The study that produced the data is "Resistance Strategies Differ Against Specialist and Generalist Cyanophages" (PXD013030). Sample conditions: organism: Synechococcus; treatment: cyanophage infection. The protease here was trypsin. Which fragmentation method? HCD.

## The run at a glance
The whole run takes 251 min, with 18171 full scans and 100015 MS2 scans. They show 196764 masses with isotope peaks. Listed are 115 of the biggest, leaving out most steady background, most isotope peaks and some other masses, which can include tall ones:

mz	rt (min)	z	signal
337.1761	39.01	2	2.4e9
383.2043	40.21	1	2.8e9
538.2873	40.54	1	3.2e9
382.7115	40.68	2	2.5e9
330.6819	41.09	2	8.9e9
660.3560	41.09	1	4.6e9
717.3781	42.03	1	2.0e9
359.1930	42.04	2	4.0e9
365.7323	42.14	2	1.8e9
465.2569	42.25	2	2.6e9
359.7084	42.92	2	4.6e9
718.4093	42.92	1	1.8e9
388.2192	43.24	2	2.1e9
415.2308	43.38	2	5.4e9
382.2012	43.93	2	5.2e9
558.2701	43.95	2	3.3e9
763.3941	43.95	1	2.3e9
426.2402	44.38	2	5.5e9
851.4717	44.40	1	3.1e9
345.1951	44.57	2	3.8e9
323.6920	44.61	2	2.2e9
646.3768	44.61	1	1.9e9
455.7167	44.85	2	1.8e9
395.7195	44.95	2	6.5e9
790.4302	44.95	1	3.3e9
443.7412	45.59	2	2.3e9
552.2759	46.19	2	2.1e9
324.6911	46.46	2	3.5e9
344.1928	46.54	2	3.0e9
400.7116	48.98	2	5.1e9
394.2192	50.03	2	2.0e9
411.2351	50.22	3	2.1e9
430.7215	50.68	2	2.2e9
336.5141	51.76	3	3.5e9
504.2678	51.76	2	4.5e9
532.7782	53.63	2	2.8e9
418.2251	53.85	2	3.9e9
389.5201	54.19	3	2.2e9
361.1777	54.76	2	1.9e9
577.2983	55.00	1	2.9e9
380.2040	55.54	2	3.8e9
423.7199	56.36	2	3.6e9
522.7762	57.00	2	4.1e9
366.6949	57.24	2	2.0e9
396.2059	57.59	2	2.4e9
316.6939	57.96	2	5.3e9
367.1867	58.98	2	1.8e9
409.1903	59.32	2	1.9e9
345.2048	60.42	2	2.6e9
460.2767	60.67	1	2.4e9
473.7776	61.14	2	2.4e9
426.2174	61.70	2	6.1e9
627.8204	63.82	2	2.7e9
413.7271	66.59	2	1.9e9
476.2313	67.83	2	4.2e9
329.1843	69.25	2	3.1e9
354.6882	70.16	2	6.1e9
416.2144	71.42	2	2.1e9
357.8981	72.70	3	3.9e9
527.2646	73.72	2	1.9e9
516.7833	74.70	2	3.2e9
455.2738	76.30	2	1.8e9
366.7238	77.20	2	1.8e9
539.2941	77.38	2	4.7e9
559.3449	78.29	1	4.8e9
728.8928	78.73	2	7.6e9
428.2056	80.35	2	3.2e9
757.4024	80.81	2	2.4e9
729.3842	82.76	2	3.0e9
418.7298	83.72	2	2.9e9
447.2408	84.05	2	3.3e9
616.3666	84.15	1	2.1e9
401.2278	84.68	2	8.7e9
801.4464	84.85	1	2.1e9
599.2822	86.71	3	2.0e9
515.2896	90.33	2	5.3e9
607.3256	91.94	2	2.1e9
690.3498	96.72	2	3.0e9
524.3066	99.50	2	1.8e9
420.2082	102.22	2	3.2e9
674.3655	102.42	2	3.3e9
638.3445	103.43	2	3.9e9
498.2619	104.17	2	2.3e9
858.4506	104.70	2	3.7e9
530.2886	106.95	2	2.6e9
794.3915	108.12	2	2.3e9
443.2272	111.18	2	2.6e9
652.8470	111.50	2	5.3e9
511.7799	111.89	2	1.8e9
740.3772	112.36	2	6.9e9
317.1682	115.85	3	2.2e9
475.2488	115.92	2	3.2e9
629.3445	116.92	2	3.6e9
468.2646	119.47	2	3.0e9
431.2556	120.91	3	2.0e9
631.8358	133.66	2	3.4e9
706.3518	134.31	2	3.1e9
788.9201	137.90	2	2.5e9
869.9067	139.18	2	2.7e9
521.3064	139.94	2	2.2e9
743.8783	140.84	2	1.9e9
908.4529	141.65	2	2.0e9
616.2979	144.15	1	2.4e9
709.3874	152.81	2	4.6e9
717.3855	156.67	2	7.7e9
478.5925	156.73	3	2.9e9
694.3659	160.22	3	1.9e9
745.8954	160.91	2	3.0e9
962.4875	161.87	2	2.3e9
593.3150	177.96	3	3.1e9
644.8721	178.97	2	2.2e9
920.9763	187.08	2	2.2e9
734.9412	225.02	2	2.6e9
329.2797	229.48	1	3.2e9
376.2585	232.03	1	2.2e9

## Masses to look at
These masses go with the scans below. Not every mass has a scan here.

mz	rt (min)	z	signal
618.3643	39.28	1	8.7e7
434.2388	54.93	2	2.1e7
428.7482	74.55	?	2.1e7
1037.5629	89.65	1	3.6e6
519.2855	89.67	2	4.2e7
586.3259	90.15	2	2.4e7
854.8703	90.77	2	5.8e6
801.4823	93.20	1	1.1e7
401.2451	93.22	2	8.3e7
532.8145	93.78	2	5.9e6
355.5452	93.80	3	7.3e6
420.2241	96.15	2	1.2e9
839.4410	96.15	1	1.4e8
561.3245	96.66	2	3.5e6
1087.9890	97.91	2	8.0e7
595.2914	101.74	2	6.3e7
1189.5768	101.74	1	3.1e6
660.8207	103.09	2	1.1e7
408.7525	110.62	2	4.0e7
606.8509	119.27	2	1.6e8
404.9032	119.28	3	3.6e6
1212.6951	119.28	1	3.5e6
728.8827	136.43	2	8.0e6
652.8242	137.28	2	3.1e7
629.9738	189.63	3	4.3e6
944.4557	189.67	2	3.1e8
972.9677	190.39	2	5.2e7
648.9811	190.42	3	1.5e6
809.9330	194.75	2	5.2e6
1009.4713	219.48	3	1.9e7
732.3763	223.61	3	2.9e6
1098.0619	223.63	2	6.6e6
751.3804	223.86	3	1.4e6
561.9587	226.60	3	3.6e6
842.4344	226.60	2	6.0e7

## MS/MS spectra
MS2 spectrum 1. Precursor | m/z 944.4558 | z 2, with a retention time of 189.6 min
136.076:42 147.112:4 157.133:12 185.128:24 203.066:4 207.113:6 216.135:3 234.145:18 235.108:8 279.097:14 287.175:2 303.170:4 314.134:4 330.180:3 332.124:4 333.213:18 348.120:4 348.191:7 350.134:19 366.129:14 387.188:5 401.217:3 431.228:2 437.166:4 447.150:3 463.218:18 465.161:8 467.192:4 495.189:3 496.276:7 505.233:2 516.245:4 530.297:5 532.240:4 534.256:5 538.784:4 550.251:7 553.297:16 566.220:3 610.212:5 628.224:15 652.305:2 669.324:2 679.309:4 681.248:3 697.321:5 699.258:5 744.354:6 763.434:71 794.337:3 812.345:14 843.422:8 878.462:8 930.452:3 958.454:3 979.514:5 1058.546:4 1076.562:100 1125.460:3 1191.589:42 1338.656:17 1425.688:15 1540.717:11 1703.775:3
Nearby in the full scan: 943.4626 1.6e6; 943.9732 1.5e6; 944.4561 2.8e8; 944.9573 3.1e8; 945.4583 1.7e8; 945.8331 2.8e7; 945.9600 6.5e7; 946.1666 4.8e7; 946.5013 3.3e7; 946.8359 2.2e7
Likeliest peptide: LAYDSFDPTDPLGYVSK
Certainty: almost certain
Could also be: nothing close
Fragment annotation:
| m/z | ion |
|---|---|
| 136.076 | imm. Y |
| 147.112 | y1 |
| 157.133 | a2 |
| 185.128 | b2 |
| 203.066 | int DS |
| 207.113 | int AY-CO |
| 216.135 | y2-H2O |
| 234.145 | y2 |
| 235.108 | int AY |
| 279.097 | int YD |
| 314.134 | int DPT |
| 330.180 | b3-H2O |
| 333.213 | y3 |
| 348.120 | int YDS-H2O |
| 348.191 | b3 |
| 350.134 | int AYD |
| 366.129 | int YDS |
| 431.228 | int PLGY |
| 437.166 | int AYDS |
| 463.218 | b4 |
| 465.161 | int DSFD |
| 496.276 | y4 |
| 530.297 | int PLGYV |
| 532.240 | b5-H2O |
| 538.784 | y10(2+) |
| 550.251 | b5 |
| 553.297 | y5 |
| 669.324 | a6 |
| 679.309 | b6-H2O |
| 697.321 | b6 |
| 763.434 | y7 |
| 794.337 | b7-H2O |
| 812.345 | b7 |
| 878.462 | y8 |
| 979.514 | y9 |
| 1058.546 | y10-H2O |
| 1076.562 | y10 |
| 1191.589 | y11 |
| 1338.656 | y12 |
| 1425.688 | y13 |
| 1540.717 | y14 |
| 1703.775 | y15 |

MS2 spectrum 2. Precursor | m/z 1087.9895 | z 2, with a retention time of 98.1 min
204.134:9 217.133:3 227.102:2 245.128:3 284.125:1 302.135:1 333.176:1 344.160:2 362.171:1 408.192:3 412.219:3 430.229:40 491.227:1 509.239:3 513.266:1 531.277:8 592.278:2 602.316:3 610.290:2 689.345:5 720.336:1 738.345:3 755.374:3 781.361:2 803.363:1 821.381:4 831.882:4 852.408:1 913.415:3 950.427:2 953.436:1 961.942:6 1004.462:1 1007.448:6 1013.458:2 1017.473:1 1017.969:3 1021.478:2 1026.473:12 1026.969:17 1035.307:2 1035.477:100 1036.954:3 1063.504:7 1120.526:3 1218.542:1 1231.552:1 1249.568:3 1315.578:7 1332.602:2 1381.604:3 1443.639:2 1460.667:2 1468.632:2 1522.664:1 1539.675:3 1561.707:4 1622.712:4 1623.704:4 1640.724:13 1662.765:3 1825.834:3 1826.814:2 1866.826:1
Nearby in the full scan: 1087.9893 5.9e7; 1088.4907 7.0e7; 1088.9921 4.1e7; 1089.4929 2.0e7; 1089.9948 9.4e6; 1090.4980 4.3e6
Likeliest peptide: not identified

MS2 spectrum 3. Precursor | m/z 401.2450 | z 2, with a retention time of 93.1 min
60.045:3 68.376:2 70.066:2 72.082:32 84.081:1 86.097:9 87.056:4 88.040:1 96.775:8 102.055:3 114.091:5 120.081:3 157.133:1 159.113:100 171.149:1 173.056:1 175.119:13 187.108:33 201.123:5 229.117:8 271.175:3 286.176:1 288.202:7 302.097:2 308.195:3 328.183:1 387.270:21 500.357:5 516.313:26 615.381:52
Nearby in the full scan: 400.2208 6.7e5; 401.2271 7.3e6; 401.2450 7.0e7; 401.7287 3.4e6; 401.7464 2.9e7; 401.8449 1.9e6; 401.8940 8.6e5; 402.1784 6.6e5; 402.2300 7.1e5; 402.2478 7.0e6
Likeliest peptide: SVVEVLR
Certainty: almost certain
Could also be: nothing close
Fragment annotation:
| m/z | ion |
|---|---|
| 60.045 | a1 |
| 72.082 | imm. V |
| 86.097 | imm. L/I |
| 102.055 | imm. E |
| 159.113 | a2 |
| 175.119 | y1 |
| 187.108 | b2 |
| 201.123 | int VE-CO |
| 229.117 | int VE |
| 271.175 | y2-NH3 |
| 286.176 | b3 |
| 288.202 | y2 |
| 308.195 | y5(2+) |
| 328.183 | int VVE |
| 387.270 | y3 |
| 516.313 | y4 |
| 615.381 | y5 |

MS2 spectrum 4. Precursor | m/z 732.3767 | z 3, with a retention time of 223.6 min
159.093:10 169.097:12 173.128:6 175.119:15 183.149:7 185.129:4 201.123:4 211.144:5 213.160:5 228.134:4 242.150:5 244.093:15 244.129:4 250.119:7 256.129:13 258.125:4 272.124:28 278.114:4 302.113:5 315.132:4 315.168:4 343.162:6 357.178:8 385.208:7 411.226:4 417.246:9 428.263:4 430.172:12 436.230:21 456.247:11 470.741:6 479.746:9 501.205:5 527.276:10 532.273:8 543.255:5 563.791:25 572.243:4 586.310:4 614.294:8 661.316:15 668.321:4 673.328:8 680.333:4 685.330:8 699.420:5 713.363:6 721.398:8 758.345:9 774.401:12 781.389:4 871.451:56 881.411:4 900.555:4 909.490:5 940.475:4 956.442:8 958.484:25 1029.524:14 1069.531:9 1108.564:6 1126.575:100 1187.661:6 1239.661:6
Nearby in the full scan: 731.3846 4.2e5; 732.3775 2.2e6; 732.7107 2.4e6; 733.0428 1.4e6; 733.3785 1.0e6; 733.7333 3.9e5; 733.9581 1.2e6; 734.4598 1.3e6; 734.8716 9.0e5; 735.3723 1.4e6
Likeliest peptide: GDVLAAWDQLPASPLEDLER
Certainty: highly likely
Could also be: nothing close
Fragment annotation:
| m/z | ion |
|---|---|
| 159.093 | imm. W |
| 169.097 | int PA |
| 175.119 | y1 |
| 183.149 | int LP-CO |
| 185.129 | int LA |
| 211.144 | int LP |
| 213.160 | int VL |
| 242.150 | int QL |
| 244.093 | int DQ |
| 244.129 | a3 |
| 256.129 | int PAS |
| 258.125 | y4-NH3(2+) |
| 272.124 | b3 |
| 302.113 | int WD |
| 357.178 | int DQL |
| 385.208 | b4 |
| 417.246 | y3 |
| 430.172 | int WDQ |
| 436.230 | y7(2+) |
| 456.247 | b5 |
| 470.741 | y8-H2O(2+) |
| 479.746 | y8(2+) |
| 532.273 | y4 |
| 543.255 | int WDQL |
| 563.791 | y10(2+) |
| 661.316 | y5 |
| 713.363 | b7 |
| 774.401 | y6 |
| 871.451 | y7 |
| 940.475 | y8-H2O |
| 956.442 | b9 |
| 958.484 | y8 |
| 1029.524 | y9 |
| 1069.531 | b10 |
| 1108.564 | y10-H2O |
| 1126.575 | y10 |
| 1239.661 | y11 |

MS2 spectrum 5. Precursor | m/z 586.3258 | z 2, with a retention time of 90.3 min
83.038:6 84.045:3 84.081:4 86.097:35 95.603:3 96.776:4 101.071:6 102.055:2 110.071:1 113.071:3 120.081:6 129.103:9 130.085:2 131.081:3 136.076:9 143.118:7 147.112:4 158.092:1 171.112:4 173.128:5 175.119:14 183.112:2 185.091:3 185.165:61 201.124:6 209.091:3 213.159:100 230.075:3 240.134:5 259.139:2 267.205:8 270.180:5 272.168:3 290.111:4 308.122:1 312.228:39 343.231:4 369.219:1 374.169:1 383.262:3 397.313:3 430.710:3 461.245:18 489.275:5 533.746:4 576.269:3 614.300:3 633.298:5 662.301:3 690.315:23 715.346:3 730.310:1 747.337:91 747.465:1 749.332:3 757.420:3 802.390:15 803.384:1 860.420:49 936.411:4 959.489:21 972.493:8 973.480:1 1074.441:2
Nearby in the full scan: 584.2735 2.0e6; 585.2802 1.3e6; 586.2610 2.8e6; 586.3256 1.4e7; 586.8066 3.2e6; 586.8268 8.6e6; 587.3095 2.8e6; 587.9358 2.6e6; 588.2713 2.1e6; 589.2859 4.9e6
Likeliest peptide: VLVIGGGDGGTAR
Certainty: almost certain
Could also be: nothing close
Fragment annotation:
| m/z | ion |
|---|---|
| 86.097 | imm. L/I |
| 143.118 | int IG-CO |
| 158.092 | y1-NH3 |
| 171.112 | int IG |
| 175.119 | y1 |
| 185.165 | a2 |
| 213.159 | b2 |
| 230.075 | int GGD |
| 270.180 | int VIG |
| 312.228 | b3 |
| 374.169 | y9(2+) |
| 383.262 | int LVIG |
| 430.710 | y10(2+) |
| 461.245 | y5 |
| 576.269 | y6 |
| 633.298 | y7 |
| 690.315 | y8 |
| 730.310 | y9-NH3 |
| 747.337 | y9 |
| 860.420 | y10 |
| 959.489 | y11 |

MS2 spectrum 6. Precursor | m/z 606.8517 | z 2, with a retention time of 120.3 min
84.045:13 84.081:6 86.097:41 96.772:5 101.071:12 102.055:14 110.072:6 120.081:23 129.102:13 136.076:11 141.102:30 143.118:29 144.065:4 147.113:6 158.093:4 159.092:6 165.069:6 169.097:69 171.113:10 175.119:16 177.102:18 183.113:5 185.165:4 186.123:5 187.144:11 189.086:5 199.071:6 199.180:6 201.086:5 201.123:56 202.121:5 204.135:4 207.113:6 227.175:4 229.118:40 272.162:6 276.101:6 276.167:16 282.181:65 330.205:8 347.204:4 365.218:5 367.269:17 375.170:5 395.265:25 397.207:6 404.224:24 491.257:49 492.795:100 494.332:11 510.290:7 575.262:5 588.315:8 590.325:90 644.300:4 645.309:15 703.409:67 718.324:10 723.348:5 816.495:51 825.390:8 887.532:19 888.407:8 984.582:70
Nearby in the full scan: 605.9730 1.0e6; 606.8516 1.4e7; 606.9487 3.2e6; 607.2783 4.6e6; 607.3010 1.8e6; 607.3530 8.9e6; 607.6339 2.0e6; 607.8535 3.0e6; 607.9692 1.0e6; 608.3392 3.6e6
Likeliest peptide: VEPALIVSGATR
Certainty: almost certain
Could also be: nothing close
Fragment annotation:
| m/z | ion |
|---|---|
| 84.045 | imm. E-H2O |
| 86.097 | imm. L/I |
| 102.055 | imm. E |
| 141.102 | int PA-CO |
| 158.093 | y1-NH3 |
| 169.097 | int PA |
| 175.119 | y1 |
| 199.180 | int LI-CO |
| 201.123 | a2 |
| 227.175 | int LI |
| 229.118 | b2 |
| 276.167 | y2 |
| 282.181 | int PAL |
| 347.204 | y3 |
| 395.265 | int PALI |
| 397.207 | b4 |
| 404.224 | y4 |
| 491.257 | y5 |
| 492.795 | y10(2+) |
| 494.332 | int PALIV |
| 510.290 | b5 |
| 590.325 | y6 |
| 703.409 | y7 |
| 816.495 | y8 |
| 887.532 | y9 |
| 984.582 | y10 |

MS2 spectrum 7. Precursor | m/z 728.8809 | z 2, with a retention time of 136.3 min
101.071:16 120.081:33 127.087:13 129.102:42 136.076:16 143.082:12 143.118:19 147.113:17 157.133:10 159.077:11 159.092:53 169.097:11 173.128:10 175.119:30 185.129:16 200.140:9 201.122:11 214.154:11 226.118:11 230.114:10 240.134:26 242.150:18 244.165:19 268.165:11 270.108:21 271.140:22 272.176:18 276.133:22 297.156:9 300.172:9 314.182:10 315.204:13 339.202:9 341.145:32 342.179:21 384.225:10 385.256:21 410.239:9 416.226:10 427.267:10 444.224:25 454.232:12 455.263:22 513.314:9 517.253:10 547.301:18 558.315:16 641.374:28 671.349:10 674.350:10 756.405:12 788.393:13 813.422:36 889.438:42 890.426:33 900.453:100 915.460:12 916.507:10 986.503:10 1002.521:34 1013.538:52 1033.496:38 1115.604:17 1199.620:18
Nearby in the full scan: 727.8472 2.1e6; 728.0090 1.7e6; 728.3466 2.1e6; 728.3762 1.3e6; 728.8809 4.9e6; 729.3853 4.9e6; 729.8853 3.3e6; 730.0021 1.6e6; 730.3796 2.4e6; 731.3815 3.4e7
Likeliest peptide: ASVWLSGN(+0.98)QQPLR
Certainty: almost certain
Could also be: nothing close
Fragment annotation:
| m/z | ion |
|---|---|
| 101.071 | imm. Q |
| 159.077 | b2 |
| 159.092 | imm. W |
| 175.119 | y1 |
| 240.134 | b3-H2O |
| 339.202 | int QPL |
| 385.256 | y3 |
| 444.224 | b4 |
| 513.314 | y4 |
| 641.374 | y5 |
| 756.405 | y6 |
| 813.422 | y7 |
| 900.453 | y8 |
| 1013.538 | y9 |
| 1199.620 | y10 |

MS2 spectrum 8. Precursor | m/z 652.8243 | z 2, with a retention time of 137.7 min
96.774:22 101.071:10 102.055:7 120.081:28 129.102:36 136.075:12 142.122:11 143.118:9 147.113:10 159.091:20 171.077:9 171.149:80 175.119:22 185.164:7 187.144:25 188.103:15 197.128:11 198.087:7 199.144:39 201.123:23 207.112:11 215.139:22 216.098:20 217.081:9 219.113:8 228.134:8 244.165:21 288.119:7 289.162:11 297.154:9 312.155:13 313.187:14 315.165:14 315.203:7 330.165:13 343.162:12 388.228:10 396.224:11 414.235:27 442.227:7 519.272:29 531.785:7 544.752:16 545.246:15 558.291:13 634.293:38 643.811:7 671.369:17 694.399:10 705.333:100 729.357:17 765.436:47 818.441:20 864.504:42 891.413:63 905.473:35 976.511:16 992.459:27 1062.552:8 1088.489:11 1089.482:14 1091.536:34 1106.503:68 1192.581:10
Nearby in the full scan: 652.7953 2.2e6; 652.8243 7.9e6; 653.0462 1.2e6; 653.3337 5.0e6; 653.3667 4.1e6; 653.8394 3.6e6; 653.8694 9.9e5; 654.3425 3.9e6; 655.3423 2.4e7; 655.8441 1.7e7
Likeliest peptide: VVNTWADMVNR
Certainty: almost certain
Could also be: nothing close
Fragment annotation:
| m/z | ion |
|---|---|
| 159.091 | imm. W |
| 171.149 | a2 |
| 175.119 | y1 |
| 188.103 | int NT-CO |
| 198.087 | int NT-H2O |
| 199.144 | b2 |
| 216.098 | int NT |
| 289.162 | y2 |
| 297.154 | int VNT-H2O |
| 313.187 | b3 |
| 315.165 | int VNT |
| 388.228 | y3 |
| 396.224 | b4-H2O |
| 414.235 | b4 |
| 519.272 | y4 |
| 544.752 | y9-H2O(2+) |
| 545.246 | y9-NH3(2+) |
| 634.293 | y5 |
| 705.333 | y6 |
| 891.413 | y7 |
| 992.459 | y8 |
| 1088.489 | y9-H2O |
| 1089.482 | y9-NH3 |
| 1106.503 | y9 |

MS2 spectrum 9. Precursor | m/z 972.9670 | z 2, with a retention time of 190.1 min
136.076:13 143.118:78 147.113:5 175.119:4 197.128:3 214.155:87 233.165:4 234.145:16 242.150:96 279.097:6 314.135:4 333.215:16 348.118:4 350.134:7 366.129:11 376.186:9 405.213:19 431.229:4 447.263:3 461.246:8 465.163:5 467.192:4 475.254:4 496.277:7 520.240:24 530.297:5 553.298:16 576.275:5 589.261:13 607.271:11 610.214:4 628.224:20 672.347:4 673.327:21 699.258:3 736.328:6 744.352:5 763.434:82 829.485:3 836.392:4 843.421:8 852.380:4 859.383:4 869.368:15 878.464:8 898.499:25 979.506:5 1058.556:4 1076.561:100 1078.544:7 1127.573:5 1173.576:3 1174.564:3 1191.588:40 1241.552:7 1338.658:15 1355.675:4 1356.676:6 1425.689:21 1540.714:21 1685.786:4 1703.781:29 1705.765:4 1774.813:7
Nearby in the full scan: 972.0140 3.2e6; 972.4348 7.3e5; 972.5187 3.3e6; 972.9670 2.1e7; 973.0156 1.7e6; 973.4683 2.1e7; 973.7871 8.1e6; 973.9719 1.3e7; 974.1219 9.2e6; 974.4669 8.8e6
Against scan 1, the neutral mass is about 57.02 Da heavier. Recurring here: that scan's y8, y9, y10, y11, y12, y13, y14 and y15. Moved by the same mass: scan 1's b2 to 242.150, b3 to 405.213, b4 to 520.240, b5 to 607.271, b7 to 869.368.
Likeliest peptide: (+57.02)-LAYDSFDPTDPLGYVSK
Certainty: highly likely
Could also be: nothing close
Fragment annotation:
| m/z | ion |
|---|---|
| 136.076 | imm. Y |
| 143.118 | a1 |
| 147.113 | y1 |
| 214.155 | a2 |
| 234.145 | y2 |
| 242.150 | b2 |
| 279.097 | int YD |
| 314.135 | int DPT |
| 333.215 | y3 |
| 348.118 | int YDS-H2O |
| 350.134 | int AYD |
| 366.129 | int YDS |
| 405.213 | b3 |
| 431.229 | int PLGY |
| 465.163 | int DSFD |
| 496.277 | y4 |
| 520.240 | b4 |
| 530.297 | int PLGYV |
| 553.298 | y5 |
| 589.261 | b5-H2O |
| 607.271 | b5 |
| 736.328 | b6-H2O |
| 763.434 | y7 |
| 869.368 | b7 |
| 878.464 | y8 |
| 979.506 | y9 |
| 1058.556 | y10-H2O |
| 1076.561 | y10 |
| 1173.576 | y11-H2O |
| 1174.564 | y11-NH3 |
| 1191.588 | y11 |
| 1338.658 | y12 |
| 1425.689 | y13 |
| 1540.714 | y14 |
| 1703.781 | y15 |
| 1774.813 | y16 |

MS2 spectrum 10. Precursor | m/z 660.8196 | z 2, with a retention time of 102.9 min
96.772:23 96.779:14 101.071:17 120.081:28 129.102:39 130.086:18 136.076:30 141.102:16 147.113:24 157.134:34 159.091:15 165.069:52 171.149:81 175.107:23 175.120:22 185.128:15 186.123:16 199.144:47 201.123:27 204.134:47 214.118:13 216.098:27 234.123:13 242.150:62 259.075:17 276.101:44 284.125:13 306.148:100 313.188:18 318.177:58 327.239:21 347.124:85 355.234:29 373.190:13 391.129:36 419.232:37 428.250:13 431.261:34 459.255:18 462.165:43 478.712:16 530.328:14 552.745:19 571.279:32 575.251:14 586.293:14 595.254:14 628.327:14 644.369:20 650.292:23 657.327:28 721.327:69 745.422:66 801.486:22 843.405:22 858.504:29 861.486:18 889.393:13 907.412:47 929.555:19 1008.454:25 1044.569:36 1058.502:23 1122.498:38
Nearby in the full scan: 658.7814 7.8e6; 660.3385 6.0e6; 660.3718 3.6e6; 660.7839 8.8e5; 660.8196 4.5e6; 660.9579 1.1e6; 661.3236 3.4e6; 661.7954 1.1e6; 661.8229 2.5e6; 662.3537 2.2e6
Relative to scan 8, this peptide measures about 15.99 Da heavier. Recurring here: scan 8's b2, b3 and y1. Shifted by that mass: that scan's y5 to 650.292, y6 to 721.327, y7 to 907.412, y8 to 1008.454, y9 to 1122.498.
Likeliest peptide: VVNTWADM(+15.99)VNR
Certainty: almost certain
Could also be: nothing close
Fragment annotation:
| m/z | ion |
|---|---|
| 159.091 | imm. W |
| 171.149 | a2 |
| 175.120 | y1 |
| 199.144 | b2 |
| 313.188 | b3 |
| 552.745 | y9-H2O(2+) |
| 586.293 | y5-CH4SO |
| 650.292 | y5 |
| 657.327 | y6-CH4SO |
| 721.327 | y6 |
| 843.405 | y7-CH4SO |
| 889.393 | y7-H2O |
| 907.412 | y7 |
| 1008.454 | y8 |
| 1058.502 | y9-CH4SO |
| 1122.498 | y9 |

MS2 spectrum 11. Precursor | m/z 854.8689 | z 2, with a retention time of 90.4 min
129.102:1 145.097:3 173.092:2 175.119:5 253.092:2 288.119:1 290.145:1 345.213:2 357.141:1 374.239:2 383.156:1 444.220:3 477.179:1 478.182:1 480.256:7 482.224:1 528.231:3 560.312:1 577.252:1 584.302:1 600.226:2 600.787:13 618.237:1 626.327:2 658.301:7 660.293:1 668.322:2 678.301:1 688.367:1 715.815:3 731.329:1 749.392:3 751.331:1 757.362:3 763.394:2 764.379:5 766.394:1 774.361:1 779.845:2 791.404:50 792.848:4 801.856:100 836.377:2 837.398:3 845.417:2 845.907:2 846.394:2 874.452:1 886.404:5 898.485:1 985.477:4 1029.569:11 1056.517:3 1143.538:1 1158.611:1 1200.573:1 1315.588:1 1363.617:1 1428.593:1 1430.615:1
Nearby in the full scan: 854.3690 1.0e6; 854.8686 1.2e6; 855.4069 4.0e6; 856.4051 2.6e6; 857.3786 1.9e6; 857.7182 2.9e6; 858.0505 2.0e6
Likeliest peptide: unknown

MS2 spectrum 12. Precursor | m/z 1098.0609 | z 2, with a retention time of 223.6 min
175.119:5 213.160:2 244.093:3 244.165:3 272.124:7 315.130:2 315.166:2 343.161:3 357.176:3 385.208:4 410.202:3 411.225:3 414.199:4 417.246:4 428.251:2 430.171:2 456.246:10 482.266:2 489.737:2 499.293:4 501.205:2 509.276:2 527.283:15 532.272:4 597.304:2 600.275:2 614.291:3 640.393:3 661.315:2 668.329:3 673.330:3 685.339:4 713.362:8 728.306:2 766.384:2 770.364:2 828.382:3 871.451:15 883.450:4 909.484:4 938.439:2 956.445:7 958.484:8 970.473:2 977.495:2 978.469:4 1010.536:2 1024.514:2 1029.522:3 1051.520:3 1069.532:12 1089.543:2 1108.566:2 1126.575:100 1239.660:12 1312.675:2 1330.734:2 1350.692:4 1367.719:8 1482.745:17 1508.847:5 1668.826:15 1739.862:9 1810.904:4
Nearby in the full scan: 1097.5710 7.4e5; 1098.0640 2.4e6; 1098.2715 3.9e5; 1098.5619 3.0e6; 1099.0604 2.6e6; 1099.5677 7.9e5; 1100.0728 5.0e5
The same neutral mass as scan 4, at another charge and at about the same time. The peaks in common include that scan's y3, y4, y5, y7, y8, y9, y10 and y11.
Likeliest peptide: GDVLAAWDQLPASPLEDLER
Certainty: highly likely
Could also be: nothing close
Fragment annotation:
| m/z | ion |
|---|---|
| 175.119 | y1 |
| 213.160 | int VL |
| 244.093 | int DQ |
| 272.124 | b3 |
| 357.176 | int DQL |
| 385.208 | b4 |
| 417.246 | y3 |
| 428.251 | a5 |
| 430.171 | int WDQ |
| 456.246 | b5 |
| 509.276 | b6-H2O |
| 527.283 | b6 |
| 532.272 | y4 |
| 661.315 | y5 |
| 713.362 | b7 |
| 828.382 | b8 |
| 871.451 | y7 |
| 938.439 | b9-H2O |
| 956.445 | b9 |
| 958.484 | y8 |
| 1029.522 | y9 |
| 1051.520 | b10-H2O |
| 1069.532 | b10 |
| 1089.543 | p-NH3(2+) |
| 1108.566 | y10-H2O |
| 1126.575 | y10 |
| 1239.660 | y11 |
| 1350.692 | y12-NH3 |
| 1367.719 | y12 |
| 1482.745 | y13 |
| 1668.826 | y14 |
| 1739.862 | y15 |
| 1810.904 | y16 |

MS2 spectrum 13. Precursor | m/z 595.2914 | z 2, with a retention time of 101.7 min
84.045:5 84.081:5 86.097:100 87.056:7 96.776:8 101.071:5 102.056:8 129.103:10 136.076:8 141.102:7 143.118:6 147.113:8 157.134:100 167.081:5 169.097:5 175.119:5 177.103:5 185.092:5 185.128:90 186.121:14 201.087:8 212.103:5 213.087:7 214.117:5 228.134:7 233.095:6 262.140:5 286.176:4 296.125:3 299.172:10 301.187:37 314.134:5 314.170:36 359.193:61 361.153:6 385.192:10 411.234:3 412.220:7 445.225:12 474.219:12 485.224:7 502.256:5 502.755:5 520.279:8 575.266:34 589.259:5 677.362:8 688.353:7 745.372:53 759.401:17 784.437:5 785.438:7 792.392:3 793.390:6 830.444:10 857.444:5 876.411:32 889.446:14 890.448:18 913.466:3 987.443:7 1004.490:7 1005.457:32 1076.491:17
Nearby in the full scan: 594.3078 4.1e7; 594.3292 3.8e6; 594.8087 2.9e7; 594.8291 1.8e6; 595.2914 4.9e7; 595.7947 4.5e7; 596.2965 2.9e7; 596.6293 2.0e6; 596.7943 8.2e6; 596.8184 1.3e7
Likeliest peptide: LAEMGITDPDK
Certainty: almost certain
Could also be: nothing close
Fragment annotation:
| m/z | ion |
|---|---|
| 84.045 | imm. E-H2O |
| 84.081 | imm. K-NH3 |
| 86.097 | imm. L/I |
| 102.056 | imm. E |
| 129.103 | y1-H2O |
| 147.113 | y1 |
| 157.134 | a2 |
| 185.092 | int DP-CO |
| 185.128 | b2 |
| 201.087 | int AE |
| 213.087 | int DP |
| 262.140 | y2 |
| 286.176 | a3 |
| 296.125 | int TDP-H2O |
| 314.134 | int TDP |
| 314.170 | b3 |
| 359.193 | y3 |
| 474.219 | y4 |
| 575.266 | y5 |
| 688.353 | y6 |
| 745.372 | y7 |
| 876.411 | y8 |
| 987.443 | y9-H2O |
| 1005.457 | y9 |
| 1076.491 | y10 |

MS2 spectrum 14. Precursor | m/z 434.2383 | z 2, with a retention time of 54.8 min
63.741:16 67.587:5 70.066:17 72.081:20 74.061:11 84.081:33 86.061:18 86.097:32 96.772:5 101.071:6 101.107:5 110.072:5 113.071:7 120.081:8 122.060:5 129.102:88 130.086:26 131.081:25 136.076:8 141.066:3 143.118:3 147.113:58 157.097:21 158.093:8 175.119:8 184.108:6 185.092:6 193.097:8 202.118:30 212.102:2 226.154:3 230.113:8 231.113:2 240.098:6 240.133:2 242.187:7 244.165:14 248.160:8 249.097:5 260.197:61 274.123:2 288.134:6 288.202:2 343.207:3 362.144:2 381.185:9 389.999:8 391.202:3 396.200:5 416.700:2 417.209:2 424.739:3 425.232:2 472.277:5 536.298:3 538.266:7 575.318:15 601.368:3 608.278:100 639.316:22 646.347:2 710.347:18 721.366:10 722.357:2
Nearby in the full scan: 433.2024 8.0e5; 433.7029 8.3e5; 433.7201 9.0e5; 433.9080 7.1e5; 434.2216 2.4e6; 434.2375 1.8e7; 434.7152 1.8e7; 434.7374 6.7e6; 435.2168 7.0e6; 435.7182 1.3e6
Likeliest peptide: (-17.03)-QQRPDLK
Certainty: highly likely
Could also be: nothing close
Fragment annotation:
| m/z | ion |
|---|---|
| 70.066 | imm. P |
| 84.081 | imm. K-NH3 |
| 86.097 | imm. L/I |
| 101.071 | imm. Q |
| 101.107 | imm. K |
| 129.102 | y1-H2O |
| 130.086 | y1-NH3 |
| 147.113 | y1 |
| 212.102 | a2 |
| 240.098 | b2 |
| 242.187 | y2-H2O |
| 260.197 | y2 |
| 396.200 | b3 |
| 425.232 | p-H2O(2+) |
| 472.277 | y4 |
| 608.278 | b5 |
| 721.366 | b6 |

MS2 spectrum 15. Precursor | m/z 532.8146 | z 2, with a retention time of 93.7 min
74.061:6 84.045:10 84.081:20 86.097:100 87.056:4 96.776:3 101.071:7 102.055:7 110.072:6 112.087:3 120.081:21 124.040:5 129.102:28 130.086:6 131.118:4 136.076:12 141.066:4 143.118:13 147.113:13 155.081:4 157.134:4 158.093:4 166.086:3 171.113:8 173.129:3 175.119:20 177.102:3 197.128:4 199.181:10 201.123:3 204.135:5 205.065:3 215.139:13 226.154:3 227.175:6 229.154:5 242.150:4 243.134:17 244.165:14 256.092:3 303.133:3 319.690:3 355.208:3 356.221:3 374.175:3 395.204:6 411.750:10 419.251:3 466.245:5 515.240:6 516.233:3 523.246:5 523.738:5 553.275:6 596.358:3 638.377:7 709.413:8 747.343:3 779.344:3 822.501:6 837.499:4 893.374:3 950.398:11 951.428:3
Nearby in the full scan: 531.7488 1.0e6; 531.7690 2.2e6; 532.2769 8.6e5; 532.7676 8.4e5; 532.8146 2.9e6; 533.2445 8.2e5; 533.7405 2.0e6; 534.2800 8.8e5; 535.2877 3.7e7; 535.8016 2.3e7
Likeliest peptide: LELAGHAVVR
Certainty: highly likely
Could also be: nothing close
Fragment annotation:
| m/z | ion |
|---|---|
| 84.045 | imm. E-H2O |
| 86.097 | imm. L/I |
| 102.055 | imm. E |
| 110.072 | imm. H |
| 112.087 | imm. R-NH3 |
| 158.093 | y1-NH3 |
| 175.119 | y1 |
| 215.139 | a2 |
| 242.150 | int LAG |
| 243.134 | b2 |
| 319.690 | y6(2+) |
| 355.208 | y7(2+) |
| 356.221 | b3 |
| 411.750 | y8(2+) |
| 638.377 | y6 |
| 709.413 | y7 |
| 822.501 | y8 |

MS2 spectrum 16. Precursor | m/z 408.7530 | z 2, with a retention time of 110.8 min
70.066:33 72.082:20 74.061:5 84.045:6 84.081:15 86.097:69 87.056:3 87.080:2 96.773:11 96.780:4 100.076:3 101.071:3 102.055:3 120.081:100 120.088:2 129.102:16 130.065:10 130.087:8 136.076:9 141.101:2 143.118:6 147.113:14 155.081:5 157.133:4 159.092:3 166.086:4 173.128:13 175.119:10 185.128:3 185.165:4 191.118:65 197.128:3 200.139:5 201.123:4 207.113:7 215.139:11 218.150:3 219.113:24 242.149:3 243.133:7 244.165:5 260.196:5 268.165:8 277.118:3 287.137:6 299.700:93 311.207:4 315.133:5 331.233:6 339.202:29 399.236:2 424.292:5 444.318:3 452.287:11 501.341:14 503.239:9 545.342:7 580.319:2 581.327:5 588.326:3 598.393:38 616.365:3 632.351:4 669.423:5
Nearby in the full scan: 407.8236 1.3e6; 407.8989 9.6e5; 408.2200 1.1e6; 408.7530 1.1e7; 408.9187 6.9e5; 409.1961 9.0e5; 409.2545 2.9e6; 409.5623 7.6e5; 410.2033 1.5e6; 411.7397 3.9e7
Likeliest peptide: FAPGLAIK
Certainty: almost certain
Could also be: nothing close
Fragment annotation:
| m/z | ion |
|---|---|
| 70.066 | imm. P |
| 84.081 | imm. K-NH3 |
| 86.097 | imm. L/I |
| 120.081 | imm. F |
| 129.102 | y1-H2O |
| 130.087 | y1-NH3 |
| 147.113 | y1 |
| 155.081 | int PG |
| 157.133 | int LA-CO |
| 185.128 | int LA |
| 191.118 | a2 |
| 219.113 | b2 |
| 242.149 | int GLA |
| 260.196 | y2 |
| 268.165 | int PGL |
| 299.700 | y6(2+) |
| 331.233 | y3 |
| 339.202 | int APGL |
| 444.318 | y4 |
| 452.287 | int PGLAI |
| 501.341 | y5 |
| 598.393 | y6 |
| 669.423 | y7 |

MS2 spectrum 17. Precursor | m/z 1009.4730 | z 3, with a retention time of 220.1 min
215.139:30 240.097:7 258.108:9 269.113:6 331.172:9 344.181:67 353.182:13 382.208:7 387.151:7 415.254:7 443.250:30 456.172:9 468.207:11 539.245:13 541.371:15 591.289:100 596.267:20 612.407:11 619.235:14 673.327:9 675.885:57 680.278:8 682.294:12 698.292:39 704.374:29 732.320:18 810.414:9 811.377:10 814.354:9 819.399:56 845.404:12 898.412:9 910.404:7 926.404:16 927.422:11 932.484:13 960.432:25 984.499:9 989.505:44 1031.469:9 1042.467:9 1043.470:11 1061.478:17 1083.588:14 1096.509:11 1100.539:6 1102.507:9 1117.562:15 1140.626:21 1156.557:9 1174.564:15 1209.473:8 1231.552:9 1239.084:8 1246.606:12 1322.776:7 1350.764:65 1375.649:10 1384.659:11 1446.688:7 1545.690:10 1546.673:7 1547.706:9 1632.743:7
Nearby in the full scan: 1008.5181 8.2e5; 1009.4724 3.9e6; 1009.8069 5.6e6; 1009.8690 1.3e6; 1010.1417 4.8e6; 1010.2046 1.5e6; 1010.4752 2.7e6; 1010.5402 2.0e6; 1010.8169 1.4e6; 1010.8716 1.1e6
Likeliest peptide: TIEVPDDQYILDAAEEQGIDLP(+15.99)YSC(+57.02)R
Certainty: less likely
Could also be: nothing close
Fragment annotation:
| m/z | ion |
|---|---|
| 215.139 | b2 |
| 258.108 | int DAA |
| 344.181 | b3 |
| 387.151 | int EEQ |
| 415.254 | a4 |
| 443.250 | b4 |
| 456.172 | int PDDQ |
| 619.235 | int PDDQY |
| 680.278 | y5-H2O |
| 698.292 | y5 |
| 732.320 | int PDDQYI |
| 811.377 | y6 |
| 898.412 | b8 |
| 926.404 | y7 |
| 1043.470 | b9-H2O |
| 1061.478 | b9 |
| 1096.509 | y9 |
| 1156.557 | b10-H2O |
| 1174.564 | b10 |
| 1384.659 | b12-H2O |

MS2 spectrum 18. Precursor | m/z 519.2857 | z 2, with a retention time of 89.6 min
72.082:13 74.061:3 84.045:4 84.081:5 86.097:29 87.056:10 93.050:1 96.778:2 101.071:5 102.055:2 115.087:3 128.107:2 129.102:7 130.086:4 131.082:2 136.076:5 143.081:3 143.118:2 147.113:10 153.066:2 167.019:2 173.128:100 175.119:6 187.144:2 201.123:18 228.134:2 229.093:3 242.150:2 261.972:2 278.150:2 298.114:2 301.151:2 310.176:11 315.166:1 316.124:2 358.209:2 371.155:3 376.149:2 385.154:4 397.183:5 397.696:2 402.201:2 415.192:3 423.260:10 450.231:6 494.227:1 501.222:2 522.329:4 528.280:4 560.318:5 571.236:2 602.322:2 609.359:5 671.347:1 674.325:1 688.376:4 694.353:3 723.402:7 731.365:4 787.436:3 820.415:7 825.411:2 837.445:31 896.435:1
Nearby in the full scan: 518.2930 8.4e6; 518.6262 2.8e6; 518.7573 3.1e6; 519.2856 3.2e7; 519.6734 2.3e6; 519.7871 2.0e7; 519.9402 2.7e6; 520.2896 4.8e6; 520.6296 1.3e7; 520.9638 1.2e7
Likeliest peptide: SLNNSVLYK
Certainty: almost certain
Could also be: nothing close
Fragment annotation:
| m/z | ion |
|---|---|
| 72.082 | imm. V |
| 84.081 | imm. K-NH3 |
| 86.097 | imm. L/I |
| 87.056 | imm. N |
| 129.102 | y1-H2O |
| 130.086 | y1-NH3 |
| 136.076 | imm. Y |
| 147.113 | y1 |
| 173.128 | a2 |
| 201.123 | b2 |
| 228.134 | int LN |
| 229.093 | int NN |
| 298.114 | int NNS-H2O |
| 301.151 | int NSV |
| 310.176 | y2 |
| 315.166 | b3 |
| 316.124 | int NNS |
| 415.192 | int NNSV |
| 423.260 | y3 |
| 522.329 | y4 |
| 609.359 | y5 |
| 723.402 | y6 |
| 820.415 | y7-NH3 |
| 837.445 | y7 |

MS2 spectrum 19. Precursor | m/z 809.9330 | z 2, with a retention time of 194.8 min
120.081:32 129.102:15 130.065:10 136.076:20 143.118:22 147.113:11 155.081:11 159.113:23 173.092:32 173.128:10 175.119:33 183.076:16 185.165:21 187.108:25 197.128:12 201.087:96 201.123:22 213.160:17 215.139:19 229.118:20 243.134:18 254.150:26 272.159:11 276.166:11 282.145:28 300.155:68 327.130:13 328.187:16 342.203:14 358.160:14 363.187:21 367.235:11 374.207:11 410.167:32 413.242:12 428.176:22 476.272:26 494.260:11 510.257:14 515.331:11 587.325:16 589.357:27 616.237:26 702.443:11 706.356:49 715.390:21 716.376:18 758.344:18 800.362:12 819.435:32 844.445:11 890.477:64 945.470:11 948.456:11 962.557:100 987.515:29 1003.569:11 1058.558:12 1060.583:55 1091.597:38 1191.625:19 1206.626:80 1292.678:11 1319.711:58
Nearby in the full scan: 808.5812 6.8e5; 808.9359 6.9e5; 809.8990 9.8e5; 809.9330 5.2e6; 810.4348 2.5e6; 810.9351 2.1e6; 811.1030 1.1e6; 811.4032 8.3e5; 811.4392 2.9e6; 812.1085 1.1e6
Likeliest peptide: EAVLDEPYILLTDK
Certainty: almost certain
Could also be: nothing close
Fragment annotation:
| m/z | ion |
|---|---|
| 129.102 | y1-H2O |
| 136.076 | imm. Y |
| 147.113 | y1 |
| 173.092 | a2 |
| 183.076 | b2-H2O |
| 185.165 | int VL-CO |
| 197.128 | int LT-H2O |
| 201.087 | b2 |
| 201.123 | int LD-CO |
| 213.160 | int VL |
| 215.139 | int LT |
| 229.118 | int LD |
| 272.159 | a3 |
| 282.145 | b3-H2O |
| 300.155 | b3 |
| 328.187 | int VLD |
| 358.160 | int LDE |
| 363.187 | y3 |
| 374.207 | int PYI |
| 413.242 | b4 |
| 476.272 | y4 |
| 510.257 | b5-H2O |
| 589.357 | y5 |
| 702.443 | y6 |
| 962.557 | y8 |
| 1091.597 | y9 |
| 1206.626 | y10 |
| 1319.711 | y11 |

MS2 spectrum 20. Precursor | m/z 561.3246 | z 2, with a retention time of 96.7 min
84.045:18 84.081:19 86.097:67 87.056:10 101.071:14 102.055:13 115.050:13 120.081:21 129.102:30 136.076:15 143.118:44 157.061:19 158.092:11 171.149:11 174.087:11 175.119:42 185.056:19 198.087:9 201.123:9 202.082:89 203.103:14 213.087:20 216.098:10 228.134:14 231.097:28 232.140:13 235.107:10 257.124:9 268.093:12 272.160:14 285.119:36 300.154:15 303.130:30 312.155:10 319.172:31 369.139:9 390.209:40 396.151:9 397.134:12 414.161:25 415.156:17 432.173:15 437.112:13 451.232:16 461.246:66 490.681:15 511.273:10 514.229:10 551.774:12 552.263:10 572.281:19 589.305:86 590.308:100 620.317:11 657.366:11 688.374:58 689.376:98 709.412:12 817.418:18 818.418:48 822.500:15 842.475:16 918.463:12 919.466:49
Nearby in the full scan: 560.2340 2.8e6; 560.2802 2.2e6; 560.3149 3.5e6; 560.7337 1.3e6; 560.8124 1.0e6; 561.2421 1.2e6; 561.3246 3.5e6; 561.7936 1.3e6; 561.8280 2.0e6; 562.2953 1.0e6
Likeliest peptide: no confident match

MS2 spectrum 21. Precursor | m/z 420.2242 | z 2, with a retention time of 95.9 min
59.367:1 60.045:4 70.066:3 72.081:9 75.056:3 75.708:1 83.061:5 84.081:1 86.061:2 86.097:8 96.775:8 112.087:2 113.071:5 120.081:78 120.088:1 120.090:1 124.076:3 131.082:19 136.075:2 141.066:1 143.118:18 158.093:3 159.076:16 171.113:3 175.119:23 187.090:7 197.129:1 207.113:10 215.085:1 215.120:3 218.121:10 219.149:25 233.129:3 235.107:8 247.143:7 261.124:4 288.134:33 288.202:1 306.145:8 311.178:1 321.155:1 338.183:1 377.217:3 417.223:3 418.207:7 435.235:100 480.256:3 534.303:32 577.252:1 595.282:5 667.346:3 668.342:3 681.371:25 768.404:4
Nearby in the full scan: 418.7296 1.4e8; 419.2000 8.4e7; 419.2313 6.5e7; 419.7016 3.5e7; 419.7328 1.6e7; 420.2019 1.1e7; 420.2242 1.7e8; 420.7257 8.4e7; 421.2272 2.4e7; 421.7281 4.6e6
Likeliest peptide: ASFVPYR
Certainty: almost certain
Could also be: nothing close
Fragment annotation:
| m/z | ion |
|---|---|
| 60.045 | imm. S |
| 70.066 | imm. P |
| 72.081 | imm. V |
| 112.087 | imm. R-NH3 |
| 120.081 | imm. F |
| 131.082 | a2 |
| 136.075 | imm. Y |
| 141.066 | b2-H2O |
| 158.093 | y1-NH3 |
| 159.076 | b2 |
| 175.119 | y1 |
| 197.129 | int VP |
| 207.113 | int SF-CO |
| 219.149 | int FV-CO |
| 233.129 | int PY-CO |
| 235.107 | int SF |
| 247.143 | int FV |
| 261.124 | int PY |
| 288.134 | b3-H2O |
| 306.145 | b3 |
| 321.155 | y2-NH3 |
| 338.183 | y2 |
| 417.223 | y3-H2O |
| 418.207 | y3-NH3 |
| 435.235 | y3 |
| 534.303 | y4 |
| 681.371 | y5 |
| 768.404 | y6 |

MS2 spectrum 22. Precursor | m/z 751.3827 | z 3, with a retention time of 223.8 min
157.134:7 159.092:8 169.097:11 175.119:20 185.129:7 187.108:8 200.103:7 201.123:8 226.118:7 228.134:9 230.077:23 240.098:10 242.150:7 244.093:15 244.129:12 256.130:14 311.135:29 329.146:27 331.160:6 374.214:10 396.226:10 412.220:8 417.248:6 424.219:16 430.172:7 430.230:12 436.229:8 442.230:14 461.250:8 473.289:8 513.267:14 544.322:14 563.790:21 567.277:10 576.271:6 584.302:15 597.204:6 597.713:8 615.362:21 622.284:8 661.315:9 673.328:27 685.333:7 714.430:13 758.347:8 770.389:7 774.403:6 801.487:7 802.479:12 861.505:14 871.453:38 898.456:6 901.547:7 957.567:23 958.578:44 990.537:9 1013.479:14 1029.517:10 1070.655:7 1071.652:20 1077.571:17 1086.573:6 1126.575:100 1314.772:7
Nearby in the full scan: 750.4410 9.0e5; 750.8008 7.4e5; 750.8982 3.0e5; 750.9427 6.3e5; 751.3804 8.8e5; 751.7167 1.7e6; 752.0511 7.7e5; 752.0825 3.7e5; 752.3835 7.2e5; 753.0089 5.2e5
Against scan 4, this peptide measures about 57.02 Da heavier. The peaks in common include that scan's y1, y3, y5, y6, y7, y7(2+), y9 and y10(2+). Moved by the same mass: that scan's b3 to 329.146, b4 to 442.230, b5 to 513.267, b7 to 770.389, b9 to 1013.479.
Likeliest peptide: (+57.02)-GDVLAAWDQLPASPLEDLER
Certainty: about even
Could also be: GD(+57.02)VLAAWDQLPASPLEDLER (less likely)
Fragment annotation, taking the likeliest candidate:
| m/z | ion |
|---|---|
| 157.134 | int LA-CO |
| 159.092 | imm. W |
| 169.097 | int PA |
| 175.119 | y1 |
| 185.129 | int LA |
| 230.077 | b2 |
| 242.150 | int QL |
| 244.093 | int DQ |
| 256.130 | int PAS |
| 311.135 | b3-H2O |
| 329.146 | b3 |
| 331.160 | y5(2+) |
| 417.248 | y3 |
| 424.219 | b4-H2O |
| 430.172 | int WDQ |
| 436.229 | y7(2+) |
| 442.230 | b4 |
| 513.267 | b5 |
| 563.790 | y10(2+) |
| 584.302 | b6 |
| 661.315 | y5 |
| 770.389 | b7 |
| 774.403 | y6 |
| 871.453 | y7 |
| 1013.479 | b9 |
| 1029.517 | y9 |

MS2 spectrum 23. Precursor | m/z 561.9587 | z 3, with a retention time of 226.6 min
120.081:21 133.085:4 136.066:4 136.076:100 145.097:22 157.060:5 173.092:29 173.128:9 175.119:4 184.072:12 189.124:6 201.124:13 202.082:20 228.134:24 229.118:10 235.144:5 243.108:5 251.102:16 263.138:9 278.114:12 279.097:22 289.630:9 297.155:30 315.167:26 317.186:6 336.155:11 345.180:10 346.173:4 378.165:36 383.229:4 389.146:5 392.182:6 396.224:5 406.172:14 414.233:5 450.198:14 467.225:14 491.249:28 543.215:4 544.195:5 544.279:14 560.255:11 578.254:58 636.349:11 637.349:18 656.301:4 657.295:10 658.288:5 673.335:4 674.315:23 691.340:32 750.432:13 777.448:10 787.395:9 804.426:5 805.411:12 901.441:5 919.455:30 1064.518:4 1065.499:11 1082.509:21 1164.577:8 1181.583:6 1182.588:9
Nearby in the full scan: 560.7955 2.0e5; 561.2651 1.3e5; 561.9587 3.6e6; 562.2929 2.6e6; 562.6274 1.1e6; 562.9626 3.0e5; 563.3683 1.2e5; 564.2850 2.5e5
Likeliest peptide: TAYNQLLDYVINSLG
Certainty: almost certain
Could also be: nothing close
Fragment annotation:
| m/z | ion |
|---|---|
| 136.076 | imm. Y |
| 145.097 | a2 |
| 173.092 | b2 |
| 173.128 | int SL-CO |
| 184.072 | int NS-H2O |
| 189.124 | y2 |
| 201.124 | int SL |
| 202.082 | int NS |
| 228.134 | int IN |
| 229.118 | int LD |
| 235.144 | int YV-CO |
| 243.108 | int NQ |
| 251.102 | int DY-CO |
| 263.138 | int YV |
| 278.114 | int YN |
| 279.097 | int DY |
| 297.155 | int INS-H2O |
| 315.167 | int INS |
| 336.155 | b3 |
| 378.165 | int DYV |
| 392.182 | int LDY |
| 406.172 | int YNQ |
| 414.233 | int VINS |
| 450.198 | b4 |
| 491.249 | int LDYV |
| 578.254 | b5 |
| 673.335 | b6-H2O |
| 674.315 | b6-NH3 |
| 691.340 | b6 |
| 787.395 | b7-NH3 |
| 804.426 | b7 |
| 901.441 | b8-H2O |
| 919.455 | b8 |
| 1064.518 | b9-H2O |
| 1065.499 | b9-NH3 |
| 1082.509 | b9 |
| 1181.583 | b10 |

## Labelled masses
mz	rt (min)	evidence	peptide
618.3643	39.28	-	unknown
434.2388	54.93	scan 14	(-17.03)-QQRPDLK
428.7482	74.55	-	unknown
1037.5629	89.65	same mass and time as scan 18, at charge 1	SLNNSVLYK
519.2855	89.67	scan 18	SLNNSVLYK
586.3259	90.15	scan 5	VLVIGGGDGGTAR
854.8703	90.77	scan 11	unknown
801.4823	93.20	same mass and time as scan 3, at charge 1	SVVEVLR
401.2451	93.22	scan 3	SVVEVLR
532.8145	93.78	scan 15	LELAGHAVVR
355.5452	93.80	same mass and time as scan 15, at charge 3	LELAGHAVVR
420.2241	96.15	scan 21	ASFVPYR
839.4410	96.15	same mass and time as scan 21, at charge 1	ASFVPYR
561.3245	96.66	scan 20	unknown
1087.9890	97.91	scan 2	unknown
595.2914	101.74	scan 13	LAEMGITDPDK
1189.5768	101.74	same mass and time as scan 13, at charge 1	LAEMGITDPDK
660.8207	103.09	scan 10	VVNTWADM(+15.99)VNR
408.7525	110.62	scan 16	FAPGLAIK
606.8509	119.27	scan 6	VEPALIVSGATR
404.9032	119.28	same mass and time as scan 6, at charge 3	VEPALIVSGATR
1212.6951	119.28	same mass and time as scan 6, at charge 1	VEPALIVSGATR
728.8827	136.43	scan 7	ASVWLSGN(+0.98)QQPLR
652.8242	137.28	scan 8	VVNTWADMVNR
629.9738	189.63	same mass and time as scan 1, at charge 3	LAYDSFDPTDPLGYVSK
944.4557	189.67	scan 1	LAYDSFDPTDPLGYVSK
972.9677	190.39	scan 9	(+57.02)-LAYDSFDPTDPLGYVSK
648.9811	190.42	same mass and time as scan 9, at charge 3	(+57.02)-LAYDSFDPTDPLGYVSK
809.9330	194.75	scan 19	EAVLDEPYILLTDK
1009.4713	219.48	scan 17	TIEVPDDQYILDAAEEQGIDLP(+15.99)YSC(+57.02)R (only a guess)
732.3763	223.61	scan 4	GDVLAAWDQLPASPLEDLER
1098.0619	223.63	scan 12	GDVLAAWDQLPASPLEDLER
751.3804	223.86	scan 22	(+57.02)-GDVLAAWDQLPASPLEDLER (uncertain)
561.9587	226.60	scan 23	TAYNQLLDYVINSLG
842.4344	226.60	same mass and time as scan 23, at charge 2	TAYNQLLDYVINSLG